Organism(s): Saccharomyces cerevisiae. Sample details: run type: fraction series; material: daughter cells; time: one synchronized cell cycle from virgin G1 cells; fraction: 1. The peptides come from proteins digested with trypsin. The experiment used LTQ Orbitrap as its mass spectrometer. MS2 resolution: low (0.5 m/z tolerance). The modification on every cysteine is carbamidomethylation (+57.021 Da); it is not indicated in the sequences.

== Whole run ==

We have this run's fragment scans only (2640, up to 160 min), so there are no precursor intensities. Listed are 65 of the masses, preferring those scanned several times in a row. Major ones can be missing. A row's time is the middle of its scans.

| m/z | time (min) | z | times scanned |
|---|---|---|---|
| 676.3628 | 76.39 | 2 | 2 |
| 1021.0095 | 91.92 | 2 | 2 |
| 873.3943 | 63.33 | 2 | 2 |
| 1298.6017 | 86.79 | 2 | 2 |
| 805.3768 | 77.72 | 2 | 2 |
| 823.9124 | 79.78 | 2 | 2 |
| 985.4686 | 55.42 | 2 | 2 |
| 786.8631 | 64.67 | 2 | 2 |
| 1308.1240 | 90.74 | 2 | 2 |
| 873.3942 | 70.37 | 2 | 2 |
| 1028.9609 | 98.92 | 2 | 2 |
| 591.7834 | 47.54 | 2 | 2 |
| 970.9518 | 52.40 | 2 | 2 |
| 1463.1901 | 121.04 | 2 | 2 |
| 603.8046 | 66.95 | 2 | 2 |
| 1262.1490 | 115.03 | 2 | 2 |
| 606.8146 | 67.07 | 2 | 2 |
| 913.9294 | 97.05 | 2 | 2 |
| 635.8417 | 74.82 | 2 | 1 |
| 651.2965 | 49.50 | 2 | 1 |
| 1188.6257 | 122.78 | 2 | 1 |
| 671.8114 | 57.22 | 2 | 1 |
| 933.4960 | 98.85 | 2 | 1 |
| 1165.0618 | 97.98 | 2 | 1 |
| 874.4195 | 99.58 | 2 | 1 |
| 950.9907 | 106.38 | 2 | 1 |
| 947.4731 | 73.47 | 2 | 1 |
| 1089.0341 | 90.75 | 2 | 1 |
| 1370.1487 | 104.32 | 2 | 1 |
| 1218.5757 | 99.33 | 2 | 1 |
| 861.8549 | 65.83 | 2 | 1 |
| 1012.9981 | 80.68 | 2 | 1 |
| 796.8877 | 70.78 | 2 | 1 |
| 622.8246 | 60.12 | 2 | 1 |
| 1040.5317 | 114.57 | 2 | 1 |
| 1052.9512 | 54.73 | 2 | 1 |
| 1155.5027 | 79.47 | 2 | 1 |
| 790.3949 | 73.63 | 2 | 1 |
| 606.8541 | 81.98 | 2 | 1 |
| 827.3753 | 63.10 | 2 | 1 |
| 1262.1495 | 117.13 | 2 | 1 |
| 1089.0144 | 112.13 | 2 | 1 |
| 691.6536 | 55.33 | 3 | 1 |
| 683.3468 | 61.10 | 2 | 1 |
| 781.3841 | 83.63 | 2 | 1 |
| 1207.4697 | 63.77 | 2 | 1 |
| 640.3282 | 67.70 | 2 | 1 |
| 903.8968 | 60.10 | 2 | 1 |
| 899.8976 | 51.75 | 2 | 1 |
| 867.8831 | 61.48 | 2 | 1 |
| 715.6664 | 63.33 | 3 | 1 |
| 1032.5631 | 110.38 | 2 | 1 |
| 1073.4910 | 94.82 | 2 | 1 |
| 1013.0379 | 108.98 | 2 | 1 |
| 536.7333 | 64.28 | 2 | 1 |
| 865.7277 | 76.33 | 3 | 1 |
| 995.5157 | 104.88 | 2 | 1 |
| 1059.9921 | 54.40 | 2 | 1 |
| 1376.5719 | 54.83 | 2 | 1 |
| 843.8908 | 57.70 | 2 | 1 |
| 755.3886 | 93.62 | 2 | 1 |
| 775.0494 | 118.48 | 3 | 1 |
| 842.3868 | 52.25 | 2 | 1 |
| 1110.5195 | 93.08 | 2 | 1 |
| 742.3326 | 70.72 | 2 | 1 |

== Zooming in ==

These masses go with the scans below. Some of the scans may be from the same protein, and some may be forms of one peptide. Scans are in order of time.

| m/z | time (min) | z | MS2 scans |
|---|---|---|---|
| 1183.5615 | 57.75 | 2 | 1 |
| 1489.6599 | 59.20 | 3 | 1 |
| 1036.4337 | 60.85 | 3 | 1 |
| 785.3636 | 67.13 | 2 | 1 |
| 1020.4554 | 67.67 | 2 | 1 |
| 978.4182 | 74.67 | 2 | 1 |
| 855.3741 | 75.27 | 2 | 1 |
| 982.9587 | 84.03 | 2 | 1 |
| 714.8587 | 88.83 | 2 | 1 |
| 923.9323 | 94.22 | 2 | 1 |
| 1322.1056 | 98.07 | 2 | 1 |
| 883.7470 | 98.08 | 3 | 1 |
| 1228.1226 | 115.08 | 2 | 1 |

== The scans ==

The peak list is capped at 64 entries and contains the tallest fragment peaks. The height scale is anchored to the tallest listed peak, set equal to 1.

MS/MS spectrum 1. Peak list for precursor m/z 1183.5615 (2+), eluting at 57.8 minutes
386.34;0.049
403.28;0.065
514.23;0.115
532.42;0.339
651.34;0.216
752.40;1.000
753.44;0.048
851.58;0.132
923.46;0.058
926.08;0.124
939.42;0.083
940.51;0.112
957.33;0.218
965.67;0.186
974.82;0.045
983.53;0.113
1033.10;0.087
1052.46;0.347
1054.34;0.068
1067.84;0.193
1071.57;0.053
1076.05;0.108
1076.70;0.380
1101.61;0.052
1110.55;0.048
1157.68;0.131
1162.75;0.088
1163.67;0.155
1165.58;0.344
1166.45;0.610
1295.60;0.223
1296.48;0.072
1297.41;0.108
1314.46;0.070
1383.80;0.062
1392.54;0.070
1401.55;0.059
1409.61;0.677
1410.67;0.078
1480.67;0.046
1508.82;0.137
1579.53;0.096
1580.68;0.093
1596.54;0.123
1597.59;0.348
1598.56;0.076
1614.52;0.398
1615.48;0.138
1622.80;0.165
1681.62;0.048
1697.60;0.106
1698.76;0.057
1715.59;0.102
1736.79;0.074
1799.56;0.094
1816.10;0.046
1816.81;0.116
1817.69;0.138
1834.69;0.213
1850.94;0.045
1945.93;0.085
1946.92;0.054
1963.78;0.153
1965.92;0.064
Peptide matches: {"DVSVDNNNVNDQSNVTLEQQK(+6)": "almost certain"}
Fragment matches: [(651.34, "y_5"), (752.40, "y_6"), (753.44, "y_6 iso1"), (851.58, "y_7"), (926.08, "y_16++"), (939.42, "b_9-H2O"), (940.51, "b_9-NH3"), (957.33, "b_9"), (965.67, "y_8"), (983.53, "y_17++"), (1033.10, "y_18++"), (1052.46, "y_9"), (1054.34, "b_10-NH3"), (1071.57, "b_10"), (1076.70, "y_19++"), (1163.67, "y_10-NH3"), (1295.60, "y_11"), (1297.41, "b_12-NH3"), (1314.46, "b_12"), (1392.54, "y_12-NH3"), (1401.55, "b_13"), (1409.61, "y_12"), (1410.67, "y_12 iso1"), (1508.82, "y_13"), (1596.54, "b_15-H2O"), (1597.59, "b_15-NH3"), (1598.56, "b_15-NH3 iso1"), (1614.52, "b_15"), (1615.48, "b_15 iso1"), (1622.80, "y_14"), (1697.60, "b_16-H2O"), (1715.59, "b_16"), (1736.79, "y_15"), (1850.94, "y_16"), (1965.92, "y_17")]

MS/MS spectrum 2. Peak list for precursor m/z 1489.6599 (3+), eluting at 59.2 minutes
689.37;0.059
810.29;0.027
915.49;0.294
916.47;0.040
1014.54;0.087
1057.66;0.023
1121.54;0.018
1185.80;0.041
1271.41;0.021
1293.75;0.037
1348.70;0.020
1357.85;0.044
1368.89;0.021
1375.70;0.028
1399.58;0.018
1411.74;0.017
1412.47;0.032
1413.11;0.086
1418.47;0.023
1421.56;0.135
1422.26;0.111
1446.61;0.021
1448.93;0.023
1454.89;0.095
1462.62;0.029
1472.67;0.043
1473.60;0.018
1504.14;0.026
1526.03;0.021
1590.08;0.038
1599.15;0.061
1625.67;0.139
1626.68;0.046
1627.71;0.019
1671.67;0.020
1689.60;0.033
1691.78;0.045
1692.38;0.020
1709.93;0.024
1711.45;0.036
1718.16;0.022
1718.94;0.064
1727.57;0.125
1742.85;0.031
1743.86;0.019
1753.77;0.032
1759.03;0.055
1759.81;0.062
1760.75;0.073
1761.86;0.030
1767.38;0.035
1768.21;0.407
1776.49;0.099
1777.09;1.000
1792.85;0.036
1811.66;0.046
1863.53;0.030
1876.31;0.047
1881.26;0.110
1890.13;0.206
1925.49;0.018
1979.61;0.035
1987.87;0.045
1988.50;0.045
Peptide matches: {"ESNSEAVEAEKKEEEAPQQQQSEQQPEQGEAVPEPVEEES": "almost certain"}
Fragment matches: [(689.37, "y_6"), (915.49, "y_8"), (916.47, "y_8 iso1"), (1014.54, "y_9"), (1057.66, "b_19++"), (1185.80, "b_21++"), (1293.75, "b_23++"), (1357.85, "b_24++"), (1399.58, "y_13"), (1413.11, "b_25-H2O++ or b_25-NH3++"), (1421.56, "b_25++"), (1454.89, "b_39+++"), (1625.67, "y_15"), (1626.68, "y_15 iso1"), (1691.78, "b_30++"), (1711.45, "y_30++"), (1727.57, "b_31++"), (1742.85, "b_16-H2O"), (1743.86, "b_16-H2O iso1"), (1753.77, "y_16"), (1760.75, "b_16"), (1761.86, "b_16 iso1"), (1768.21, "b_32-H2O++ or b_32-NH3++"), (1777.09, "b_32++"), (1811.66, "y_32++"), (1881.26, "b_34-H2O++ or b_34-NH3++"), (1890.13, "b_34++"), (1987.87, "b_36++")]

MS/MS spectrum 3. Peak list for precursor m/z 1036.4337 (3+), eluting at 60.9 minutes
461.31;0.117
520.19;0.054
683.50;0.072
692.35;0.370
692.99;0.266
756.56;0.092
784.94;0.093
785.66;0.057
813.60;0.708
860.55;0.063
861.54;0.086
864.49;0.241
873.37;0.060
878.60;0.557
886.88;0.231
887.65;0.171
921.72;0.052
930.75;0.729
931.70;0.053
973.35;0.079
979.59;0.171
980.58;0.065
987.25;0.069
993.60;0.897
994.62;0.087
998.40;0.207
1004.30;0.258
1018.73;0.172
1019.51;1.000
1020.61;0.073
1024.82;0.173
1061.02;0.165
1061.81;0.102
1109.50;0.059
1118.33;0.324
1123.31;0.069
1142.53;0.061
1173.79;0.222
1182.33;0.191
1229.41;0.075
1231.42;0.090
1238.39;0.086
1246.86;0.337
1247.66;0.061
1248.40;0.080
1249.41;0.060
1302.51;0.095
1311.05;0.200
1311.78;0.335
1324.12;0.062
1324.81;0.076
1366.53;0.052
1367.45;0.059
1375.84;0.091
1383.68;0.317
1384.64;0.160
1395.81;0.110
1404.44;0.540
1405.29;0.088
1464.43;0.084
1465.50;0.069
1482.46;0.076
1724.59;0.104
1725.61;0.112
Peptide matches: {"DGQGEEEQNNFSFGGKPGSYDSNSDSAQR": "almost certain"}
Fragment matches: [(461.31, "y_4"), (692.35, "y_13++"), (756.56, "y_14++"), (784.94, "y_15++"), (813.60, "y_16++"), (864.49, "y_8"), (873.37, "b_8"), (886.88, "y_17++"), (921.72, "y_18-H2O++"), (930.75, "y_18++"), (979.59, "y_9"), (980.58, "y_9 iso1"), (987.25, "b_9"), (998.40, "y_28+++"), (1004.30, "y_19++"), (1061.02, "y_20++"), (1118.33, "y_21++"), (1142.53, "y_10"), (1182.33, "y_22++"), (1229.41, "y_11"), (1231.42, "b_11-NH3"), (1246.86, "y_23++"), (1248.40, "b_11"), (1249.41, "b_11 iso1"), (1311.05, "y_24++"), (1324.12, "b_25++"), (1375.84, "y_25++"), (1383.68, "y_13"), (1384.64, "y_13 iso1"), (1404.44, "y_26++"), (1724.59, "b_16"), (1725.61, "b_16 iso1")]

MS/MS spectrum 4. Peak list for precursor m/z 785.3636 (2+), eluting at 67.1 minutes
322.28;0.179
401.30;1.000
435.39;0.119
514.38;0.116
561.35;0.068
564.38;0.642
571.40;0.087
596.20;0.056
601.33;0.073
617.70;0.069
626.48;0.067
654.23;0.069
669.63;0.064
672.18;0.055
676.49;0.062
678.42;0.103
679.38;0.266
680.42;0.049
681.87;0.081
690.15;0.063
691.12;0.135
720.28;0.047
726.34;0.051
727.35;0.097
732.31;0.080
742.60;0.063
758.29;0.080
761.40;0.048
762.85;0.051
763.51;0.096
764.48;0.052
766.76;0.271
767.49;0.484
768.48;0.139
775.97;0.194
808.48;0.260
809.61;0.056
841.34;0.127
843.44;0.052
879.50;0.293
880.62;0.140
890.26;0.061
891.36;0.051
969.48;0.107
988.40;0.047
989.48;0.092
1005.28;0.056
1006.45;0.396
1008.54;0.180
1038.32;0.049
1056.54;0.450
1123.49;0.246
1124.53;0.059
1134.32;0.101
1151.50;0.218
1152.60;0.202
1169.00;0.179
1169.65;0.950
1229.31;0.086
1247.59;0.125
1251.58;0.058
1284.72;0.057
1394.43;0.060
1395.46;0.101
Peptide matches: {"DVADISQNYYPER": "almost certain"}
Fragment matches: [(401.30, "y_3"), (514.38, "b_5"), (564.38, "y_4"), (601.33, "b_6"), (678.42, "y_11++"), (727.35, "y_5"), (841.34, "y_6"), (843.44, "b_8"), (969.48, "y_7"), (988.40, "b_9-H2O"), (989.48, "b_9-NH3"), (1006.45, "b_9"), (1056.54, "y_8"), (1151.50, "b_10-H2O"), (1169.65, "y_9"), (1284.72, "y_10")]

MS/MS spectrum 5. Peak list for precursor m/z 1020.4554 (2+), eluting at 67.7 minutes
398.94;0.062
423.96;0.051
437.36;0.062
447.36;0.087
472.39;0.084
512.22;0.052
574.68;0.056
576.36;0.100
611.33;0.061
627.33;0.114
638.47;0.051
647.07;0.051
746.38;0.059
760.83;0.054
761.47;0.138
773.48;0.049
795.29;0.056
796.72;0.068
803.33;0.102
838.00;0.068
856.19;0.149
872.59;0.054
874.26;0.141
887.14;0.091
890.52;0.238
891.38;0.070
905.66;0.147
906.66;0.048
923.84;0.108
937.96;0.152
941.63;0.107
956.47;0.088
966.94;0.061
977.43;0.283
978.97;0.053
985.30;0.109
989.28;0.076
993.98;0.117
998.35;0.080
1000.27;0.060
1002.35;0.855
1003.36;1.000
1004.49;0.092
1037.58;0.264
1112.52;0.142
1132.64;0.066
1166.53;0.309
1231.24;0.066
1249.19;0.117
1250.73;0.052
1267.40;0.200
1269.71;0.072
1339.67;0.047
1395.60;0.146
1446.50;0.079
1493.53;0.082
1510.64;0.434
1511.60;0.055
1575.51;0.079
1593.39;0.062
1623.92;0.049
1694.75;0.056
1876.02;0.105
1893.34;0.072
Peptide matches: {"EESAIDQTEFENAESNVK": "almost certain"}
Fragment matches: [(398.94, "b_4-H2O"), (447.36, "y_4"), (512.22, "b_5-H2O"), (576.36, "y_5"), (627.33, "b_6-H2O"), (761.47, "y_7"), (773.48, "b_7"), (803.33, "y_14-H2O++"), (856.19, "b_8-H2O"), (872.59, "y_8-H2O"), (874.26, "b_8"), (890.52, "y_8"), (985.30, "b_9-H2O"), (1003.36, "b_9"), (1004.49, "b_9 iso1"), (1037.58, "y_9"), (1132.64, "b_10-H2O"), (1166.53, "y_10"), (1267.40, "y_11"), (1395.60, "y_12"), (1446.50, "b_13-H2O"), (1493.53, "y_13-NH3"), (1510.64, "y_13"), (1511.60, "y_13 iso1"), (1575.51, "b_14-H2O"), (1623.92, "y_14"), (1694.75, "y_15")]

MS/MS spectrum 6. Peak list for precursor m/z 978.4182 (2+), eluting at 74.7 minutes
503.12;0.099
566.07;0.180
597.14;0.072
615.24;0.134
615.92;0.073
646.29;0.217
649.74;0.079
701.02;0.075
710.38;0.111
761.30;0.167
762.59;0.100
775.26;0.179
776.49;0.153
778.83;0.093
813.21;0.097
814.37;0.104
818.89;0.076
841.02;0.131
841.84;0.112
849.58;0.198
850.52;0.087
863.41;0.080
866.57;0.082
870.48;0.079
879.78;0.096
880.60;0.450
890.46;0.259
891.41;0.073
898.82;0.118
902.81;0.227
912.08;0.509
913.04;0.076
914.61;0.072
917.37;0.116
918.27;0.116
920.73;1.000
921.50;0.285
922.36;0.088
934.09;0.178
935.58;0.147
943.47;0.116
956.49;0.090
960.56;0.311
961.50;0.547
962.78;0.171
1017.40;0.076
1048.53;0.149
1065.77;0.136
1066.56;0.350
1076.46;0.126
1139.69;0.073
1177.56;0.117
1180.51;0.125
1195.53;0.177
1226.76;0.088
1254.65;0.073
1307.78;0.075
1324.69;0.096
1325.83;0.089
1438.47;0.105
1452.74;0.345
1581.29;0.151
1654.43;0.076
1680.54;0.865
Peptide matches: {"TDGK(+6)DEDLWEEQEVCP": "almost certain"}
Fragment matches: [(615.24, "y_5-NH3"), (761.30, "y_6"), (841.02, "b_14++"), (863.41, "b_8-NH3"), (870.48, "y_14++"), (880.60, "b_8"), (890.46, "y_7"), (891.41, "y_7 iso1"), (912.08, "b_15-H2O++"), (920.73, "b_15++"), (1048.53, "b_9-H2O"), (1066.56, "b_9"), (1076.46, "y_8"), (1177.56, "b_10-H2O"), (1195.53, "b_10"), (1307.78, "b_11-NH3"), (1324.69, "b_11"), (1325.83, "b_11 iso1"), (1452.74, "b_12"), (1680.54, "b_14")]

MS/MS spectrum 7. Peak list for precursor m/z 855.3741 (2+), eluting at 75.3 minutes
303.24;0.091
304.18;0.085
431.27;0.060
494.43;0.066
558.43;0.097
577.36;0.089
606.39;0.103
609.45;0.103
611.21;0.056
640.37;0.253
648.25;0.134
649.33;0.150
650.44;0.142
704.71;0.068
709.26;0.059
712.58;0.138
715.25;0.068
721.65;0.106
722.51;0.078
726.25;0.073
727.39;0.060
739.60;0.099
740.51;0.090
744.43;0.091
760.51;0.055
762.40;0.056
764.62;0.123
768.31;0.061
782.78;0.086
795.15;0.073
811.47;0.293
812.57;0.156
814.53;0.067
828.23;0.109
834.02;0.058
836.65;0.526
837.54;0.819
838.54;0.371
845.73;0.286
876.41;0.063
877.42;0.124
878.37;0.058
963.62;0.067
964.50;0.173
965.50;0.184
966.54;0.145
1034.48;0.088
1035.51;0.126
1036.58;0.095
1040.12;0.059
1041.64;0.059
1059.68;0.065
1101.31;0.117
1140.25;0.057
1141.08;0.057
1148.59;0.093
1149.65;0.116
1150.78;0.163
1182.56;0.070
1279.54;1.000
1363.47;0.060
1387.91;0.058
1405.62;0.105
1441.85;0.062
Peptide matches: {"GDEEPSEEDIDFSIK": "almost certain"}
Fragment matches: [(431.27, "b_4"), (494.43, "y_4"), (609.45, "y_5"), (640.37, "y_11++"), (726.25, "b_7-H2O"), (744.43, "b_7"), (760.51, "y_13-H2O++"), (837.54, "y_7"), (838.54, "y_7 iso1"), (1101.31, "b_10"), (1182.56, "y_10"), (1279.54, "y_11"), (1363.47, "b_12")]

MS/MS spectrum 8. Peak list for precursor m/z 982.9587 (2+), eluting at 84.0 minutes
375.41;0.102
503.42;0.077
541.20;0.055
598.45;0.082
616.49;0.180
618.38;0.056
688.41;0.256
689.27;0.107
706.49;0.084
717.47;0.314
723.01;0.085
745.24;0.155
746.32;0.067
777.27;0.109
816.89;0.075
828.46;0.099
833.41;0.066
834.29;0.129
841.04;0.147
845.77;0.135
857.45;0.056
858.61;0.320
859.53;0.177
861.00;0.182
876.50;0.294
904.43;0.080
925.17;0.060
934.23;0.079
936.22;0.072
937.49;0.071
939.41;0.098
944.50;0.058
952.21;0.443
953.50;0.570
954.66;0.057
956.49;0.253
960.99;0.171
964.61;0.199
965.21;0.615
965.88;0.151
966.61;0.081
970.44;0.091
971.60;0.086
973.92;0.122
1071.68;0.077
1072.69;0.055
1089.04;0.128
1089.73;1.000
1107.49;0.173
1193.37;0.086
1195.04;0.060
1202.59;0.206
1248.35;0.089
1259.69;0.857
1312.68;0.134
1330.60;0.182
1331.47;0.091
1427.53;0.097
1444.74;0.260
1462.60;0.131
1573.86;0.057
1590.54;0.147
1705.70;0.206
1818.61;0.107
Peptide matches: {"EDFENAGIDEQTLQDLK": "almost certain"}
Fragment matches: [(375.41, "y_3"), (503.42, "y_4"), (598.45, "y_5-H2O"), (616.49, "y_5"), (618.38, "b_5-NH3"), (688.41, "b_6-H2O"), (706.49, "b_6"), (717.47, "y_6"), (723.01, "y_13++"), (745.24, "b_7-H2O"), (828.46, "y_7-NH3"), (861.00, "y_15++"), (876.50, "b_8"), (956.49, "y_8-H2O"), (973.92, "prec-H2O++"), (1071.68, "y_9-H2O"), (1089.73, "y_9"), (1202.59, "y_10"), (1248.35, "b_11"), (1259.69, "y_11"), (1312.68, "y_12-H2O"), (1330.60, "y_12"), (1331.47, "y_12 iso1"), (1444.74, "y_13"), (1462.60, "b_13"), (1573.86, "y_14"), (1590.54, "b_14"), (1705.70, "b_15")]

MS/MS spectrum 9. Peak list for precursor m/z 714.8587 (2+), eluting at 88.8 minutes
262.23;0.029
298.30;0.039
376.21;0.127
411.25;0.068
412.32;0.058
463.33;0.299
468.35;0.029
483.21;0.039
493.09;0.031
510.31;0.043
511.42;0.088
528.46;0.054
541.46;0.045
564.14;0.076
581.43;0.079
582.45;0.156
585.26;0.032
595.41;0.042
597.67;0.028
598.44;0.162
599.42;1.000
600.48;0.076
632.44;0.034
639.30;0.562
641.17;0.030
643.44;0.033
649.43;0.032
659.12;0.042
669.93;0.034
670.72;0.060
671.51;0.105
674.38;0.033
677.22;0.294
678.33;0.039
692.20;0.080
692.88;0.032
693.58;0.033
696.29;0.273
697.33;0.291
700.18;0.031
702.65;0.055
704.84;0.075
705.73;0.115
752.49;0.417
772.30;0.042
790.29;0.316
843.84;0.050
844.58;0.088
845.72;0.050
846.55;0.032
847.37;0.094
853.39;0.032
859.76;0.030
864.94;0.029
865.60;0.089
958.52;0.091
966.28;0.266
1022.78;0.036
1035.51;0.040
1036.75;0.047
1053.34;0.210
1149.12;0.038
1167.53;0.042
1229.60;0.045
Peptide matches: {"DFDDAIIGLSNSR(+6)": "more likely than not"}
Fragment matches: [(493.09, "b_4"), (564.14, "b_5"), (582.45, "y_5"), (639.30, "y_6"), (677.22, "b_6"), (678.33, "b_6 iso1"), (705.73, "prec-H2O++"), (752.49, "y_7"), (772.30, "b_7-H2O"), (790.29, "b_7"), (847.37, "b_8"), (865.60, "y_8")]

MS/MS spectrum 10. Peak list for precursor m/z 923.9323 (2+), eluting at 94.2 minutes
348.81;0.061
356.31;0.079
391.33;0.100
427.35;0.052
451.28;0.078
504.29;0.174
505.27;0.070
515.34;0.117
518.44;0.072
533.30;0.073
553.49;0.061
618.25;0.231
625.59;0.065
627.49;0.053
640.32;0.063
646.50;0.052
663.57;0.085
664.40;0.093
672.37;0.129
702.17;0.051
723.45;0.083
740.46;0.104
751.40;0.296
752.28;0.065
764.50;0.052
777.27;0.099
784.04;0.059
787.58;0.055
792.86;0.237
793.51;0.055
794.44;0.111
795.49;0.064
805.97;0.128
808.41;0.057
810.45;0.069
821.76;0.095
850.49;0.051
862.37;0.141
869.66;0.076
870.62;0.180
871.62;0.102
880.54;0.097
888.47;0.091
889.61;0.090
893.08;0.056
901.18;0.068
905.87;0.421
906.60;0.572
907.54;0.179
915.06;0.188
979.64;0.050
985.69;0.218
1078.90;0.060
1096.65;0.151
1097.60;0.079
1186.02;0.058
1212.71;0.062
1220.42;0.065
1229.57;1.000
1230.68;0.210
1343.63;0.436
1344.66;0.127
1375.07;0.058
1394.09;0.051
Peptide matches: {"DFQINPFDLSNNSDSK(+6)": "more likely than not"}
Fragment matches: [(391.33, "b_3"), (504.29, "b_4"), (505.27, "b_4 iso1"), (618.25, "b_5"), (663.57, "y_12-H2O++"), (672.37, "y_12++"), (740.46, "y_7-NH3"), (792.86, "y_14++"), (862.37, "b_7"), (870.62, "y_8"), (871.62, "y_8 iso1"), (915.06, "prec-H2O++"), (985.69, "y_9"), (1212.71, "y_11-NH3"), (1229.57, "y_11"), (1230.68, "y_11 iso1"), (1343.63, "y_12"), (1344.66, "y_12 iso1")]

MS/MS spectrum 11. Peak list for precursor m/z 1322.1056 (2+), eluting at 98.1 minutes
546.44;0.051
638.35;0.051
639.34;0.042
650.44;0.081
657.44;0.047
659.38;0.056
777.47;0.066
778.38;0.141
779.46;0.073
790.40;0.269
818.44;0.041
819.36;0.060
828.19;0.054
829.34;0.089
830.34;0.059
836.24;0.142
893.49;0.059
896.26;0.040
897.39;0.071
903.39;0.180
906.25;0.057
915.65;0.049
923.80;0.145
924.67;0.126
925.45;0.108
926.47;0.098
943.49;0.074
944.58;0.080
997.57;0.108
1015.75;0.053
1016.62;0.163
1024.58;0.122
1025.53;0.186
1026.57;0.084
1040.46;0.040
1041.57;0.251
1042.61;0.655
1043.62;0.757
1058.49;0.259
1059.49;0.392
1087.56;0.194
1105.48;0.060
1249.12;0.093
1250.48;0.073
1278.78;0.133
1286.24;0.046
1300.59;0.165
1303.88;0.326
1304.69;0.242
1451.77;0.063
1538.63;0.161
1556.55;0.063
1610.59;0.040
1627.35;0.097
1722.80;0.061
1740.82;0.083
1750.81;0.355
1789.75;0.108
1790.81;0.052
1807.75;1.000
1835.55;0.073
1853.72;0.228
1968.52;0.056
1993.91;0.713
Peptide matches: {"CQDFVWGPDSNSYALIDETGQIK": "almost certain"}
Fragment matches: [(546.44, "y_5"), (657.44, "y_6-H2O"), (790.40, "y_7"), (819.36, "b_6-NH3"), (836.24, "b_6"), (893.49, "b_7"), (903.39, "y_8"), (997.57, "y_18++"), (1016.62, "y_9"), (1087.56, "y_10"), (1105.48, "b_9"), (1250.48, "y_11"), (1451.77, "y_13"), (1538.63, "y_14 or b_13-H2O"), (1556.55, "b_13"), (1610.59, "b_14-NH3"), (1722.80, "b_15-H2O"), (1740.82, "b_15"), (1750.81, "y_16"), (1789.75, "y_17-H2O"), (1807.75, "y_17"), (1853.72, "b_16"), (1993.91, "y_18")]

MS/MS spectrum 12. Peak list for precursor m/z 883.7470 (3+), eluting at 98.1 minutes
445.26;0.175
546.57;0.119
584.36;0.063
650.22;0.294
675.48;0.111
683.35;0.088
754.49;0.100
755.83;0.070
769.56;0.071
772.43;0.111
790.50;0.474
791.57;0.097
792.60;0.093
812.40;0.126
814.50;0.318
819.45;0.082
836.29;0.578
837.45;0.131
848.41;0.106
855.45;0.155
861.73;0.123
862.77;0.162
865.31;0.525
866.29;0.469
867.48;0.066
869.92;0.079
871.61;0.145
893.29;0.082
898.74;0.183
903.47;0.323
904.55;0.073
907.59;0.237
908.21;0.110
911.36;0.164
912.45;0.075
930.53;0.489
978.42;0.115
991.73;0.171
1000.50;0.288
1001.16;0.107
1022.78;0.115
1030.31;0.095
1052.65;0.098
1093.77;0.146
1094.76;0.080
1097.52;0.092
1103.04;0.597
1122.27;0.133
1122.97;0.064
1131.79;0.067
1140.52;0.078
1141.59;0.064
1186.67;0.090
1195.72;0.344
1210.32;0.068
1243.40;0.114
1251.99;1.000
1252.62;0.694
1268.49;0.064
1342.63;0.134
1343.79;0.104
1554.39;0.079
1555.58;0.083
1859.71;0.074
Relative to scan 11, the neutral mass is about 6.02 Da heavier. Recurring here: that scan's b_6 and b_7. Moved by the same mass, divided by the ion's charge: that scan's y_9 to 1022.78, y_10 to 1093.77, y_18++ to 1000.50.
Peptide matches: {"CQDFVWGPDSNSYALIDETGQIK(+6)": "highly likely"}
Fragment matches: [(650.22, "b_5"), (814.50, "b_14++"), (836.29, "b_6"), (837.45, "b_6 iso1"), (865.31, "a_7"), (869.92, "y_16-H2O++"), (893.29, "b_7"), (907.59, "y_17++"), (1000.50, "y_18++"), (1022.78, "y_9"), (1093.77, "y_10"), (1094.76, "y_10 iso1")]

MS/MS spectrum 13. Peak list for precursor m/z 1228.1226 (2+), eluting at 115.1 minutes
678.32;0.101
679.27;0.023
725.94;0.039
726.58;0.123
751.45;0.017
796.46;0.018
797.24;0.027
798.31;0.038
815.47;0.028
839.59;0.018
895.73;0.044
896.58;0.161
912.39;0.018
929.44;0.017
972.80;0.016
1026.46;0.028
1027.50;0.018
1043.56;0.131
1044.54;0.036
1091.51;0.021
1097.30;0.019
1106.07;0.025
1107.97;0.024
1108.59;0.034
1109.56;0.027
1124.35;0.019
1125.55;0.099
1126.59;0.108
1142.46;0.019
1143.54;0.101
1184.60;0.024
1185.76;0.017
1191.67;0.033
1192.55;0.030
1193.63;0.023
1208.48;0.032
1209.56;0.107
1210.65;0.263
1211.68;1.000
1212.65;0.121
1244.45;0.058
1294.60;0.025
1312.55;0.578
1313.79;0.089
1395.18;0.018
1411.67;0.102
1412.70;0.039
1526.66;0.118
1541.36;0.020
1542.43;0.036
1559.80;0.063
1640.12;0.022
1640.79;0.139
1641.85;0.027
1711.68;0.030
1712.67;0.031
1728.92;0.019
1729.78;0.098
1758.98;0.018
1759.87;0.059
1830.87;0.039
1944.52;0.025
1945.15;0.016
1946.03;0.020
Peptide matches: {"TALHSVSK(+4)TPAIK(+4)EEEEDGDER(+6)": "less likely"}
Fragment matches: [(678.32, "b_7-H2O"), (679.27, "b_7-H2O iso1"), (929.44, "b_9"), (1026.46, "b_10"), (1027.50, "b_10 iso1"), (1210.65, "b_12"), (1411.67, "y_12-H2O"), (1526.66, "y_13"), (1729.78, "b_16"), (1759.87, "y_15"), (1830.87, "a_17")]

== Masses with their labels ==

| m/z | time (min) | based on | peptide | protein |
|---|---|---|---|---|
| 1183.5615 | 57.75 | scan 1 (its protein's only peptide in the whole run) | DVSVDNNNVNDQSNVTLEQQK(+6) | NOT3 (rests on one peptide) |
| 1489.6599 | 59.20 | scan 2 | ESNSEAVEAEKKEEEAPQQQQSEQQPEQGEAVPEPVEEES | SEC27 |
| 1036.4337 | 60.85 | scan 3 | DGQGEEEQNNFSFGGKPGSYDSNSDSAQR | HBT1 |
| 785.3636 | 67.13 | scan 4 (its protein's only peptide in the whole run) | DVADISQNYYPER | YKL091C (rests on one peptide) |
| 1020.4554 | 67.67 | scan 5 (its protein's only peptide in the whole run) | EESAIDQTEFENAESNVK | SEC2 (rests on one peptide) |
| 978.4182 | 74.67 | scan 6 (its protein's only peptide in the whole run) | TDGK(+6)DEDLWEEQEVCP | YGR017W (rests on one peptide) |
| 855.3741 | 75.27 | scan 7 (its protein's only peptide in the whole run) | GDEEPSEEDIDFSIK | GEA1 (rests on one peptide) |
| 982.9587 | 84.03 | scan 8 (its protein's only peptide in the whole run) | EDFENAGIDEQTLQDLK | TOA1 (rests on one peptide) |
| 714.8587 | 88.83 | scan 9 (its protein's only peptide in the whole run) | DFDDAIIGLSNSR(+6) (uncertain) | BUL2, if the peptide is right (rests on one peptide) |
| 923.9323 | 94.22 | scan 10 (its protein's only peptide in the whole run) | DFQINPFDLSNNSDSK(+6) (uncertain) | TSR4, if the peptide is right (rests on one peptide) |
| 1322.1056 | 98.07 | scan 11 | CQDFVWGPDSNSYALIDETGQIK | SEC27 |
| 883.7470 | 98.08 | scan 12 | CQDFVWGPDSNSYALIDETGQIK(+6) | SEC27 |
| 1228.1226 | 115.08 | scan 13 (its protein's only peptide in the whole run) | TALHSVSK(+4)TPAIK(+4)EEEEDGDER(+6) (only a guess) | PIB2, if the peptide is right (rests on one peptide) |

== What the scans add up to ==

- Scans 2, 11 and 12: 2 peptides of Coatomer subunit beta' (SEC27, P41811). These scans cover residues 395-417 and 850-889 of its 889 residues.